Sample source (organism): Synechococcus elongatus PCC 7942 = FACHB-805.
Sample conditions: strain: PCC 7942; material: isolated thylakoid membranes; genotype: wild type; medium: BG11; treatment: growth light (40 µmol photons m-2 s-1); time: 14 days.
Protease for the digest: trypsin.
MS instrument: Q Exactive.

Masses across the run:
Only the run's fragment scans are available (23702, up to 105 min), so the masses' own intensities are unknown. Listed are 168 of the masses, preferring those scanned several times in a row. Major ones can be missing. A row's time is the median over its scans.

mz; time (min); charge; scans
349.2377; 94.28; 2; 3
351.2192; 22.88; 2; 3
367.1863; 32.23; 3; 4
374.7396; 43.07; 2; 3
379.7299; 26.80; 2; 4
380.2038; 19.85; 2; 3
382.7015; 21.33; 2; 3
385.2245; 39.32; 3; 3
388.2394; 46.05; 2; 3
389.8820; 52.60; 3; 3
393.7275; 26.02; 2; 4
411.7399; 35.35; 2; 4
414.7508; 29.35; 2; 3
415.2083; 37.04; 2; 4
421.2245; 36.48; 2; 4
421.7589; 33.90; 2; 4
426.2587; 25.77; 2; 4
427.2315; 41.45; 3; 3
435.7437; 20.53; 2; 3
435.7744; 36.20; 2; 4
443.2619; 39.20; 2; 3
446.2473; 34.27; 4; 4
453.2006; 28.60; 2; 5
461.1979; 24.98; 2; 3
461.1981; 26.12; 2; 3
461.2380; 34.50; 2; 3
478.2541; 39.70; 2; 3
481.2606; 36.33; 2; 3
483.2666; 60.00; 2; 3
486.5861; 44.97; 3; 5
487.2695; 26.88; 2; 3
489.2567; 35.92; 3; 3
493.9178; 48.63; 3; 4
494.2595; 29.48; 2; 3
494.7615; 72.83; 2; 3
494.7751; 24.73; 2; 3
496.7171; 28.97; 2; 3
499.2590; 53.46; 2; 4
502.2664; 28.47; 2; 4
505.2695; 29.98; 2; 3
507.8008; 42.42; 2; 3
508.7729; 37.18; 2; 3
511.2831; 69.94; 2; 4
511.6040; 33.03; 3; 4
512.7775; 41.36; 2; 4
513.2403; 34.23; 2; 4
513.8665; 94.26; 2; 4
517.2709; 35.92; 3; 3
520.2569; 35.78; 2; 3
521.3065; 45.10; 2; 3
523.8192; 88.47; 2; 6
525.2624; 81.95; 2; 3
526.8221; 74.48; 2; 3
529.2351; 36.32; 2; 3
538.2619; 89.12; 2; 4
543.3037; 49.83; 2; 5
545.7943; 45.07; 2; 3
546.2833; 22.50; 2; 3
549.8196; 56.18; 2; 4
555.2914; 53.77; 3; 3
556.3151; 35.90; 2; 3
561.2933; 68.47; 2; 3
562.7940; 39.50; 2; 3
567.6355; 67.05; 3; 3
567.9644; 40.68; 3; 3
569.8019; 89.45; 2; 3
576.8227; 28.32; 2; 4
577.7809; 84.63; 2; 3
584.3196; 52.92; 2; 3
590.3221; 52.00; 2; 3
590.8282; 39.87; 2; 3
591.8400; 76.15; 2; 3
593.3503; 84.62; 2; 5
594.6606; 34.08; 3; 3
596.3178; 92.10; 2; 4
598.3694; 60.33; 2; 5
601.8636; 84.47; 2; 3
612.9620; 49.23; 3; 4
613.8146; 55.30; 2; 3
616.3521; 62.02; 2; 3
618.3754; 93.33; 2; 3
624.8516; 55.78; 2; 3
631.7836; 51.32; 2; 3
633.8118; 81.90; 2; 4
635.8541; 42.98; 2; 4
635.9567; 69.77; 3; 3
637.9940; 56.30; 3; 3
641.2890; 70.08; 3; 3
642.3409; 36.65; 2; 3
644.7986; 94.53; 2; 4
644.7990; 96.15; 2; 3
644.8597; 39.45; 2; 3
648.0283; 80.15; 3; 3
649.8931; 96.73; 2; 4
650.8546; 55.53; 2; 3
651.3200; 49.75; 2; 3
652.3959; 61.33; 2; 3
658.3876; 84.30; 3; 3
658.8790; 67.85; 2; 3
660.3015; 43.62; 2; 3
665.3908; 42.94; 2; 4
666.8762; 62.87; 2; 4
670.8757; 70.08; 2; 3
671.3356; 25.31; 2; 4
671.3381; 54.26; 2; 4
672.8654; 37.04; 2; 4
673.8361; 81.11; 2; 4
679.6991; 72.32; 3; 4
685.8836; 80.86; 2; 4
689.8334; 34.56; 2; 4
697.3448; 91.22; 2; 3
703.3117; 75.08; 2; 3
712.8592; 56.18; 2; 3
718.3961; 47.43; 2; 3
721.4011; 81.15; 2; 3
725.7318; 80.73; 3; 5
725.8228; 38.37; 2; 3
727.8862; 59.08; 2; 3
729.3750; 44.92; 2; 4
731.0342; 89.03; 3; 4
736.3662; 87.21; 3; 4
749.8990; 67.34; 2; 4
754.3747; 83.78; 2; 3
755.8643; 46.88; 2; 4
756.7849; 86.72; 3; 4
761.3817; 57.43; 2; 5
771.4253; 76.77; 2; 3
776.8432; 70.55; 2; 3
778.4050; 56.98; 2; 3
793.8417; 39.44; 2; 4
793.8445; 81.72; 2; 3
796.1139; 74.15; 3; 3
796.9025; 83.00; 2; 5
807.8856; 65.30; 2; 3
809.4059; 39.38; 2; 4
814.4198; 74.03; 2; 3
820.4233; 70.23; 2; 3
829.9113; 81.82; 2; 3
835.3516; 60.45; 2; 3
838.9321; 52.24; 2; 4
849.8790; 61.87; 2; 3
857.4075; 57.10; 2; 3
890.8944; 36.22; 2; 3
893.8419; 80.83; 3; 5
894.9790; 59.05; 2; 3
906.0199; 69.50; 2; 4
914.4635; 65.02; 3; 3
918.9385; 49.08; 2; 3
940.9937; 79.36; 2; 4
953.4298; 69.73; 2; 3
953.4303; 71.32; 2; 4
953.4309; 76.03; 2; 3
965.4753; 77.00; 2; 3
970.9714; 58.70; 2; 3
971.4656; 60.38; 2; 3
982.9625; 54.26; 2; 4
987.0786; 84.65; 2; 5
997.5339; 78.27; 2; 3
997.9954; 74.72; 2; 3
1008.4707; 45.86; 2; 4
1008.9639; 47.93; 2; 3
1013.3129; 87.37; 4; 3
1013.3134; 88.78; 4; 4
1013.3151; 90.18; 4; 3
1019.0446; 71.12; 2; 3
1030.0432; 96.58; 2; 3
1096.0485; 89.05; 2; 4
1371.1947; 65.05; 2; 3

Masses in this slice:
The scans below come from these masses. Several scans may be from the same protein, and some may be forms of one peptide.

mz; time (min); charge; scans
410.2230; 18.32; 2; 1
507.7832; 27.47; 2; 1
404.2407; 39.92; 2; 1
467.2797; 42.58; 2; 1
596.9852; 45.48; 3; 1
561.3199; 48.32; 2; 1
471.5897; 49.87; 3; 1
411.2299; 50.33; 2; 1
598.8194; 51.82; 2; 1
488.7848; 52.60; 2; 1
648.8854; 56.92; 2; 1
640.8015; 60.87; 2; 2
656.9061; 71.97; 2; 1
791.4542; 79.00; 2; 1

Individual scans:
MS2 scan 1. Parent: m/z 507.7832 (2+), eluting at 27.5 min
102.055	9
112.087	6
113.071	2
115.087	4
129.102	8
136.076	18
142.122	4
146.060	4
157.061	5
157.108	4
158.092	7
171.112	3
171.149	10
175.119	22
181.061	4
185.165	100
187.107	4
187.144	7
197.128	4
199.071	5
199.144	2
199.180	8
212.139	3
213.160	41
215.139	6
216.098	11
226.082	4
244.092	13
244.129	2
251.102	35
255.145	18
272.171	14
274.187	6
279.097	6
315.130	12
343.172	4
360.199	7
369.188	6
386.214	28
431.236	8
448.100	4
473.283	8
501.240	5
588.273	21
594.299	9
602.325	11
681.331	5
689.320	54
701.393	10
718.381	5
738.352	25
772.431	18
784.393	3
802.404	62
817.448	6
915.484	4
Interpreted peaks:
* 175.119 = y1
* 272.171 = y2
* 386.214 = y3
* 501.240 = y4
* 588.273 = y5
* 689.320 = y6
* 802.404 = y7
* 915.484 = y8
* 213.160 = b2
* 157.108 = y1-H2O
* 158.092 = y1-NH3
* 255.145 = y2-NH3
* 369.188 = y3-NH3
* 784.393 = y7-H2O
* 185.165 = a2
* 187.144 = int. IT-CO
* 197.128 = int. IT-H2O
* 215.139 = int. IT
* 112.087 = imm. R-NH3
Proposed sequence: VIITSDNPR
Est. probability: 99%
Other possibilities: none

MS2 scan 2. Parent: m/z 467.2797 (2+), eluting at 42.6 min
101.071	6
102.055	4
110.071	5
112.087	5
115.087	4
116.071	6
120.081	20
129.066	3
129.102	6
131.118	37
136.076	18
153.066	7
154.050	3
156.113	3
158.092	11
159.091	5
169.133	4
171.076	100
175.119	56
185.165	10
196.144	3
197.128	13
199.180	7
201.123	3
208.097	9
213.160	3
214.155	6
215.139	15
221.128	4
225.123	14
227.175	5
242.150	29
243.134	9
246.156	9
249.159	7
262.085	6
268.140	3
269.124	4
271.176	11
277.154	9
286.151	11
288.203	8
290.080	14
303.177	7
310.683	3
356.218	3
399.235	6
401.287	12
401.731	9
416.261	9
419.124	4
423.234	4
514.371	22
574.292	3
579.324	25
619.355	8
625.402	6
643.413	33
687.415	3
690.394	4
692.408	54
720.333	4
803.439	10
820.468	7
Interpreted peaks:
* 175.119 = y1
* 303.177 = y2
* 416.261 = y3
* 579.324 = y4
* 692.408 = y5
* 820.468 = y6
* 242.150 = b2
* 158.092 = y1-NH3
* 286.151 = y2-NH3
* 399.235 = y3-NH3
* 803.439 = y6-NH3
* 225.123 = b2-NH3
* 214.155 = a2
* 101.071 = imm. Q
* 112.087 = imm. R-NH3
* 136.076 = imm. Y
Proposed sequence: LQLYLQR
Est. probability: 99%
Other possibilities: none

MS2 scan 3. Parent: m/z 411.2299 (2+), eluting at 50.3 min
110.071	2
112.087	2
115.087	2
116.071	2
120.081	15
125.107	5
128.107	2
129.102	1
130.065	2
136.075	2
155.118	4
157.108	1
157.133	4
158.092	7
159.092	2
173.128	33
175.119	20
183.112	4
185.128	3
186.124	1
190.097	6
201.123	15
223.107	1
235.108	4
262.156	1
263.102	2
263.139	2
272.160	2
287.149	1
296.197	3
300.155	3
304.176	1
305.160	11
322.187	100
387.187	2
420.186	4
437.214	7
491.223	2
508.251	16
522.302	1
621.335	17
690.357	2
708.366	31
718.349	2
Interpreted peaks:
* 175.119 = y1
* 322.187 = y2
* 437.214 = y3
* 508.251 = y4
* 621.335 = y5
* 708.366 = y6
* 201.123 = b2
* 157.108 = y1-H2O
* 158.092 = y1-NH3
* 304.176 = y2-H2O
* 305.160 = y2-NH3
* 420.186 = y3-NH3
* 491.223 = y4-NH3
* 690.357 = y6-H2O
* 183.112 = b2-H2O
* 296.197 = b3-H2O
* 173.128 = a2
* 157.133 = int. LA-CO
* 185.128 = int. LA
* 235.108 = int. DF-CO
* 263.102 = int. DF
* 272.160 = int. SLA
* 300.155 = int. LAD
* 387.187 = int. SLAD
* 112.087 = imm. R-NH3
* 120.081 = imm. F
Proposed sequence: LSLADFR
Est. probability: 99%
Other possibilities: none

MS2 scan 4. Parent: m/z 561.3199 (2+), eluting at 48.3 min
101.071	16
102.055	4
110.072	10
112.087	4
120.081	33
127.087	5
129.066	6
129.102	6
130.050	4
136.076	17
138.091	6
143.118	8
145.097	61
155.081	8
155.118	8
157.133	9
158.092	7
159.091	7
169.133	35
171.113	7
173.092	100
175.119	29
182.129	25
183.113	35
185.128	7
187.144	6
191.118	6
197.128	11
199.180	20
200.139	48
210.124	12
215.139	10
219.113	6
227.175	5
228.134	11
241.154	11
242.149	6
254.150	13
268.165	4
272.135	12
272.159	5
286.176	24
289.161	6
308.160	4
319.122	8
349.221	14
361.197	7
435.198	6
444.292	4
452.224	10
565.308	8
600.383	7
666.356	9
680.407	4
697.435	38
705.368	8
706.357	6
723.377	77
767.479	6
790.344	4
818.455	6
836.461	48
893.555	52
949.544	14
Interpreted peaks:
* 175.119 = y1
* 289.161 = y2
* 452.224 = y3
* 565.308 = y4
* 666.356 = y5
* 723.377 = y6
* 836.461 = y7
* 949.544 = y8
* 173.092 = b2
* 286.176 = b3
* 158.092 = y1-NH3
* 272.135 = y2-NH3
* 435.198 = y3-NH3
* 705.368 = y6-H2O
* 706.357 = y6-NH3
* 818.455 = y7-H2O
* 155.081 = b2-H2O
* 268.165 = b3-H2O
* 145.097 = a2
* 143.118 = int. LG-CO
* 157.133 = int. AL-CO
* 171.113 = int. LG
* 185.128 = int. AL
* 187.144 = int. TL-CO
* 197.128 = int. TL-H2O
* 199.180 = int. LL-CO
* 215.139 = int. TL
* 227.175 = int. LL
* 254.150 = int. LGT-H2O
* 272.159 = int. LGT
* 112.087 = imm. R-NH3
* 136.076 = imm. Y
Proposed sequence: TALLGTLYNR
Est. probability: 99%
Other possibilities: none

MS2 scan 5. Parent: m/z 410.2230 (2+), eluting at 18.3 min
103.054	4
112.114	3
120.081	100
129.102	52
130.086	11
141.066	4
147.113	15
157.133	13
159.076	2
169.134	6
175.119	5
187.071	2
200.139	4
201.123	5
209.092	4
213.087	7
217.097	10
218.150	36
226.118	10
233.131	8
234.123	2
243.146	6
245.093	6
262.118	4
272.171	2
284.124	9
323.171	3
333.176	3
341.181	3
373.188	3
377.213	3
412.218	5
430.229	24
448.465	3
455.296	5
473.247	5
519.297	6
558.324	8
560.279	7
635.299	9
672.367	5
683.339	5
Interpreted peaks:
* 147.113 = y1
* 218.150 = y2
* 333.176 = y3
* 430.229 = y4
* 558.324 = y5
* 672.367 = y6
* 262.118 = b2
* 129.102 = y1-H2O
* 130.086 = y1-NH3
* 200.139 = y2-H2O
* 201.123 = y2-NH3
* 412.218 = y4-H2O
* 245.093 = b2-NH3
* 373.188 = b3-NH3
* 234.123 = a2
* 159.076 = int. DA-CO
* 187.071 = int. DA
* 213.087 = int. PD
* 243.146 = int. NK
* 284.124 = int. PDA
* 341.181 = int. KPD
* 120.081 = imm. F
Proposed sequence: FNKPDAK
Est. probability: 99%
Other possibilities: none

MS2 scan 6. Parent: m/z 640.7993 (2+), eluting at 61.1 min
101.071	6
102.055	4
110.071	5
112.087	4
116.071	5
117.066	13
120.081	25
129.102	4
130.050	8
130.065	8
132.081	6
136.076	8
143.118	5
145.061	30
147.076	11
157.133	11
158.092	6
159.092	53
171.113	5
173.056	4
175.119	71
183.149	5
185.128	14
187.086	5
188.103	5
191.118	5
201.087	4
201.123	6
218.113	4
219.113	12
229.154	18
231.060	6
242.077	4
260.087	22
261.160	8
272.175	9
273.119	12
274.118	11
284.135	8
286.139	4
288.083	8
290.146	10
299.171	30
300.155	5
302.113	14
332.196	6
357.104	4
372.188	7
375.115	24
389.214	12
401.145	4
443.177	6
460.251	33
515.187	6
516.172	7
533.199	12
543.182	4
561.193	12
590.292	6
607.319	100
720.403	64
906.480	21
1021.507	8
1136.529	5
Interpreted peaks: -
Proposed sequence: not identified

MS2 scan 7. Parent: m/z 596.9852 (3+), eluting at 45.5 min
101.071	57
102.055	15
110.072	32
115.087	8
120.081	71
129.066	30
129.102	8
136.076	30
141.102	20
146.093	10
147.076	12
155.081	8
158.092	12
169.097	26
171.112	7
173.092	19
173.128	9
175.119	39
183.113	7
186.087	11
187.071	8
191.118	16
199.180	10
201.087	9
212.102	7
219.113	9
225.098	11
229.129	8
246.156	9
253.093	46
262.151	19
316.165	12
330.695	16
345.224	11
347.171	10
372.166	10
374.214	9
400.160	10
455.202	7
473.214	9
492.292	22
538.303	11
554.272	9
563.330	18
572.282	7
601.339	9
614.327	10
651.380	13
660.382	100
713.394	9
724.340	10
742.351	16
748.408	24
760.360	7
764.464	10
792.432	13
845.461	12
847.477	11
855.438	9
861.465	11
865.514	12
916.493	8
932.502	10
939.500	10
Interpreted peaks:
* 175.119 = y1
* 246.156 = y2
* 345.224 = y3
* 492.292 = y4
* 563.330 = y5
* 660.382 = y6
* 330.695 = y6 2+
* 845.461 = y8
* 916.493 = y9
* 372.166 = b3
* 473.214 = b4
* 572.282 = b5
* 760.360 = b7
* 158.092 = y1-NH3
* 229.129 = y2-NH3
* 455.202 = b4-H2O
* 554.272 = b5-H2O
* 742.351 = b7-H2O
* 855.438 = b8-H2O
* 129.066 = int. AG
* 141.102 = int. PA-CO
* 169.097 = int. PA
* 171.112 = int. VA
* 186.087 = int. GQ
* 191.118 = int. AF-CO
* 219.113 = int. AF
* 225.098 = int. SH
* 316.165 = int. PAF
* 101.071 = imm. Q
* 110.072 = imm. H
* 120.081 = imm. F
Proposed sequence: FSHTVTSIAGQPAFVAR
Est. probability: 99%
Other possibilities: none

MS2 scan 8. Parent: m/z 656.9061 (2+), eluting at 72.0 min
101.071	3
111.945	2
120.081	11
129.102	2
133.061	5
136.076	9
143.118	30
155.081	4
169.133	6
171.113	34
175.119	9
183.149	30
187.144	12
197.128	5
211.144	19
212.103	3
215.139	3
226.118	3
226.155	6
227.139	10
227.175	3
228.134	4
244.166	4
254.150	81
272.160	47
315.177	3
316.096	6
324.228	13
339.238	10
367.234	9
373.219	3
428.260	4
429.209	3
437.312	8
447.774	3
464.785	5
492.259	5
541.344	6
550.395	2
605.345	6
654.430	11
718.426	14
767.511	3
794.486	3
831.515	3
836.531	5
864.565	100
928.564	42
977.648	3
Interpreted peaks:
* 175.119 = y1
* 492.259 = y4
* 605.345 = y5
* 718.426 = y6
* 831.515 = y7
* 928.564 = y8
* 464.785 = y8 2+
* 171.113 = b2
* 272.160 = b3
* 315.177 = y3-CH4SO
* 428.260 = y4-CH4SO
* 541.344 = y5-CH4SO
* 654.430 = y6-CH4SO
* 767.511 = y7-CH4SO
* 864.565 = y8-CH4SO
* 977.648 = y9-CH4SO
* 254.150 = b3-H2O
* 367.234 = b4-H2O
* 143.118 = a2
* 244.166 = a3
* 183.149 = int. IP-CO
* 187.144 = int. LT-CO
* 197.128 = int. LT-H2O
* 211.144 = int. IP
* 215.139 = int. LT
* 227.175 = int. IL
* 324.228 = int. IPI
* 437.312 = int. IPIL
* 550.395 = int. PILLL
Proposed sequence: GLTIPILLLM(ox)GR
Est. probability: 99%
Other possibilities: none

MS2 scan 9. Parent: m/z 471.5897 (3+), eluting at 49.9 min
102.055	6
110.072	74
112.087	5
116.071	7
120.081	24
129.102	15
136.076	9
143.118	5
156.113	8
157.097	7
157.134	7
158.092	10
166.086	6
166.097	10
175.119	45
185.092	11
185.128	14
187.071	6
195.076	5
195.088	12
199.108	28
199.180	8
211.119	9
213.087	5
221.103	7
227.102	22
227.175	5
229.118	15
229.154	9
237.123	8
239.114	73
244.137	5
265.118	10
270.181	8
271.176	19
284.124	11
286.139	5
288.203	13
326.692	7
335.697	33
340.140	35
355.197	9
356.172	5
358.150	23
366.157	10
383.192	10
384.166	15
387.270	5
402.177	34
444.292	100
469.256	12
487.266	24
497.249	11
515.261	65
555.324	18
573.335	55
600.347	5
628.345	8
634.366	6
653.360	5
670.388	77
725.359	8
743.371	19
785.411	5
Interpreted peaks:
* 175.119 = y1
* 288.203 = y2
* 387.270 = y3
* 444.292 = y4
* 573.335 = y5
* 670.388 = y6
* 335.697 = y6 2+
* 785.411 = y7
* 239.114 = b2
* 402.177 = b3
* 515.261 = b4
* 628.345 = b5
* 743.371 = b6
* 158.092 = y1-NH3
* 271.176 = y2-NH3
* 555.324 = y5-H2O
* 653.360 = y6-NH3
* 326.692 = y6-H2O 2+
* 221.103 = b2-H2O
* 384.166 = b3-H2O
* 497.249 = b4-H2O
* 725.359 = b6-H2O
* 211.119 = a2
* 487.266 = a4
* 600.347 = a5
* 129.102 = int. GV-CO
* 157.097 = int. GV
* 185.092 = int. DP-CO
* 187.071 = int. EG
* 199.108 = int. PE-CO
* 199.180 = int. II-CO
* 213.087 = int. DP
* 227.102 = int. PE
* 227.175 = int. II
* 229.118 = int. ID
* 237.123 = int. TY-CO
* 265.118 = int. TY
* 270.181 = int. GVL
* 284.124 = int. PEG
* 286.139 = int. EGV
* 383.192 = int. PEGV
* 102.055 = imm. E
* 110.072 = imm. H
* 112.087 = imm. R-NH3
* 136.076 = imm. Y
Proposed sequence: HTYIIDPEGVLR
Est. probability: 99%
Other possibilities: none

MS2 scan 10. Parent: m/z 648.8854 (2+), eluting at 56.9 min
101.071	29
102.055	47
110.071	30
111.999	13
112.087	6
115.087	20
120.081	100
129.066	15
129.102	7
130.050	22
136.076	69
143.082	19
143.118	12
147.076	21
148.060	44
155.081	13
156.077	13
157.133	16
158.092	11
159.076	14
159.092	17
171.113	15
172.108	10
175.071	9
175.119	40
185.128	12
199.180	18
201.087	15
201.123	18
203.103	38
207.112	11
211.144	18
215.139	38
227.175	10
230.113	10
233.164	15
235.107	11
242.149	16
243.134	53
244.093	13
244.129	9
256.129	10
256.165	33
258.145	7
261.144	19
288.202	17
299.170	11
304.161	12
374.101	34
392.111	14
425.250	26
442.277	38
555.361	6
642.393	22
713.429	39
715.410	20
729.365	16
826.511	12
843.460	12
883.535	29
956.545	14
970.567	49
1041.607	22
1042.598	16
Interpreted peaks:
* 175.119 = y1
* 288.202 = y2
* 442.277 = y4
* 555.361 = y5
* 642.393 = y6
* 713.429 = y7
* 826.511 = y8
* 883.535 = y9
* 970.567 = y10
* 1041.607 = y11
* 143.082 = b2
* 256.165 = b3
* 158.092 = y1-NH3
* 425.250 = y4-NH3
* 115.087 = a2
* 242.149 = int. GLA
* 258.145 = int. SGL
* 112.087 = imm. R-NH3
Proposed sequence: AALASGLASIPGLR
Est. probability: 99%
Other possibilities: none

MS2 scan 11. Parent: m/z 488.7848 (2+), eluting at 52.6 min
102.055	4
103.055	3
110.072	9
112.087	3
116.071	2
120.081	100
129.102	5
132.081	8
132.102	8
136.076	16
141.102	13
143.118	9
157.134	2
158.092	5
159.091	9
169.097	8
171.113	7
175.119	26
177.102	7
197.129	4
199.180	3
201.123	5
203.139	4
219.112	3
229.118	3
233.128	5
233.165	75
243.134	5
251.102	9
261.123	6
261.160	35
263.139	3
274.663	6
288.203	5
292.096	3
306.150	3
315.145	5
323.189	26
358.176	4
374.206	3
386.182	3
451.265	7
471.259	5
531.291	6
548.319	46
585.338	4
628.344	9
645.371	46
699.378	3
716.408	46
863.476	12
Interpreted peaks:
* 175.119 = y1
* 288.203 = y2
* 451.265 = y3
* 548.319 = y4
* 274.663 = y4 2+
* 645.371 = y5
* 323.189 = y5 2+
* 716.408 = y6
* 863.476 = y7
* 261.160 = b2
* 158.092 = y1-NH3
* 531.291 = y4-NH3
* 628.344 = y5-NH3
* 699.378 = y6-NH3
* 233.165 = a2
* 141.102 = int. AP-CO
* 169.097 = int. AP
* 219.112 = int. FA
* 233.128 = int. PY-CO
* 261.123 = int. PY
* 358.176 = int. PPY
* 374.206 = int. PYL
* 471.259 = int. PPYL
* 112.087 = imm. R-NH3
* 120.081 = imm. F
* 136.076 = imm. Y
Proposed sequence: LFAPPYLR
Est. probability: 99%
Other possibilities: none

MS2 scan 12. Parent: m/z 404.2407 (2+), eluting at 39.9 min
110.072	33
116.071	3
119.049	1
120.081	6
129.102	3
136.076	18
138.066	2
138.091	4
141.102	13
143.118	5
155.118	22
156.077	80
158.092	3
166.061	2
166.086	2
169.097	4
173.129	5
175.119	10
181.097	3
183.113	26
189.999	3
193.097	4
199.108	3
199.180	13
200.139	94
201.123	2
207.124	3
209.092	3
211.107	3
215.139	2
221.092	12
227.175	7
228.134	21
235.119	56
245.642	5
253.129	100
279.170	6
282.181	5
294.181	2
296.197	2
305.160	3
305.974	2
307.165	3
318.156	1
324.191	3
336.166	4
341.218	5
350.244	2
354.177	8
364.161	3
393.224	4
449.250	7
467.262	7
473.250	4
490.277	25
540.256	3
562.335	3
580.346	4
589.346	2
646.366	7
Interpreted peaks: -
Proposed sequence: not identified

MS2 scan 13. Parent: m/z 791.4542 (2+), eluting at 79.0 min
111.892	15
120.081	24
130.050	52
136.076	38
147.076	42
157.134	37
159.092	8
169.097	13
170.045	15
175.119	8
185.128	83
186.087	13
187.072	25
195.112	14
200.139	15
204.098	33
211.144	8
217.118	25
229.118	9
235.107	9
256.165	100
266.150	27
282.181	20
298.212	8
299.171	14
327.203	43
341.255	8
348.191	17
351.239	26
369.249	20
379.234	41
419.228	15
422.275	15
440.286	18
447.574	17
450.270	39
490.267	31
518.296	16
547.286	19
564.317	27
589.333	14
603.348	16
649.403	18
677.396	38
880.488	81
Interpreted peaks:
* 147.076 = y1
* 204.098 = y2
* 880.488 = y9
* 185.128 = b2
* 256.165 = b3
* 369.249 = b4
* 440.286 = b5
* 603.348 = b6
* 130.050 = y1-NH3
* 186.087 = y2-H2O
* 187.072 = y2-NH3
* 299.171 = y3-H2O
* 351.239 = b4-H2O
* 422.275 = b5-H2O
* 157.134 = a2
* 341.255 = a4
* 169.097 = int. PA
* 195.112 = int. PP
* 235.107 = int. AY
* 266.150 = int. PPA
* 282.181 = int. PAL
* 298.212 = int. IAL
* 348.191 = int. LAY
* 379.234 = int. PPAL
* 419.228 = int. ALAY
* 450.270 = int. PPALA
* 564.317 = int. PPALAN
* 136.076 = imm. Y
Proposed sequence: AIALAYVPPALANLGQ
Est. probability: 99%
Other possibilities: none

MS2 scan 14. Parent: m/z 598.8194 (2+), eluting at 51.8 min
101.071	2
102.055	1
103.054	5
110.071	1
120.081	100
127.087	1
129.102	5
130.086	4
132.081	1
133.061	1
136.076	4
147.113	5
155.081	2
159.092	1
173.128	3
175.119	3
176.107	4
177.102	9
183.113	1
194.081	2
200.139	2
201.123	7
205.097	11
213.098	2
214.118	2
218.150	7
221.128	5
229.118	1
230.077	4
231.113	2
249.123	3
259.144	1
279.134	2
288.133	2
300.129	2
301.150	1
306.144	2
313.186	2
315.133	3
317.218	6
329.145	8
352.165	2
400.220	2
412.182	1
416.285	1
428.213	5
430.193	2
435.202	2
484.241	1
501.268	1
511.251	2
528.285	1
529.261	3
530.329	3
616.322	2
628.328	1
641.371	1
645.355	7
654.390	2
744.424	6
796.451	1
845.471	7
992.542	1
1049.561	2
Interpreted peaks:
* 147.113 = y1
* 218.150 = y2
* 317.218 = y3
* 416.285 = y4
* 530.329 = y5
* 645.355 = y6
* 744.424 = y7
* 845.471 = y8
* 992.542 = y9
* 1049.561 = y10
* 205.097 = b2
* 352.165 = b3
* 129.102 = y1-H2O
* 130.086 = y1-NH3
* 200.139 = y2-H2O
* 201.123 = y2-NH3
* 628.328 = y6-NH3
* 435.202 = b4-H2O
* 177.102 = a2
* 214.118 = int. NV
* 221.128 = int. FT-CO
* 230.077 = int. DN
* 231.113 = int. FT-H2O
* 249.123 = int. FT
* 288.133 = int. GFT-H2O
* 306.144 = int. GFT
* 313.186 = int. NVV
* 329.145 = int. VDN
* 428.213 = int. VDNV
* 430.193 = int. TVDN
* 120.081 = imm. F
Proposed sequence: FGFTVDNVVAK
Est. probability: 99%
Other possibilities: none

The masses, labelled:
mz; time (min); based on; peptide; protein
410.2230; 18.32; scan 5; FNKPDAK; Transketolase (Q31QU9)
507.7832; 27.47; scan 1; VIITSDNPR; murE
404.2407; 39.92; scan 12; not assigned; -
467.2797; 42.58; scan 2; LQLYLQR; nblR
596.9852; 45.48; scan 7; FSHTVTSIAGQPAFVAR; gcvT
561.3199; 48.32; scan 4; TALLGTLYNR; murE
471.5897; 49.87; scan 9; HTYIIDPEGVLR; thioredoxin-dependent peroxiredoxin (Q31QJ5)
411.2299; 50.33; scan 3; LSLADFR; thioredoxin-dependent peroxiredoxin (Q31QJ5)
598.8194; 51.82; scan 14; FGFTVDNVVAK; Transketolase (Q31QU9)
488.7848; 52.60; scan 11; LFAPPYLR; murE
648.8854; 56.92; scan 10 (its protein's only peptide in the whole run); AALASGLASIPGLR; threonine-phosphate decarboxylase (Q31P80) (rests on one peptide)
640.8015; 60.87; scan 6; not assigned; -
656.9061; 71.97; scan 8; GLTIPILLLM(ox)GR; nblR
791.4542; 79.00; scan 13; AIALAYVPPALANLGQ; gcvT

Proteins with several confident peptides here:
- Scans 1, 4 and 11: 3 peptides of UDP-N-acetylmuramoyl-L-alanyl-D-glutamate--2,6-diaminopimelate ligase (murE, Q31N55). These scans cover residues 141-150, 231-238 and 409-417 of its 497 residues.
- Scans 2 and 8: 2 peptides of Response regulator NblR (nblR, O68523). These scans cover residues 76-87 and 118-124 of its 228 residues.
- Scans 3 and 9: 2 peptides of thioredoxin-dependent peroxiredoxin (Synpcc7942_0642, Q31QJ5). These scans cover residues 54-60 and 145-156 of its 181 residues.
- Scans 5 and 14: 2 peptides of Transketolase (Synpcc7942_0538, Q31QU9). These scans cover residues 143-149 and 652-662 of its 668 residues.
- Scans 7 and 13: 2 peptides of Aminomethyltransferase (gcvT, Q31KT1). These scans cover residues 180-196 and 330-345 of its 372 residues.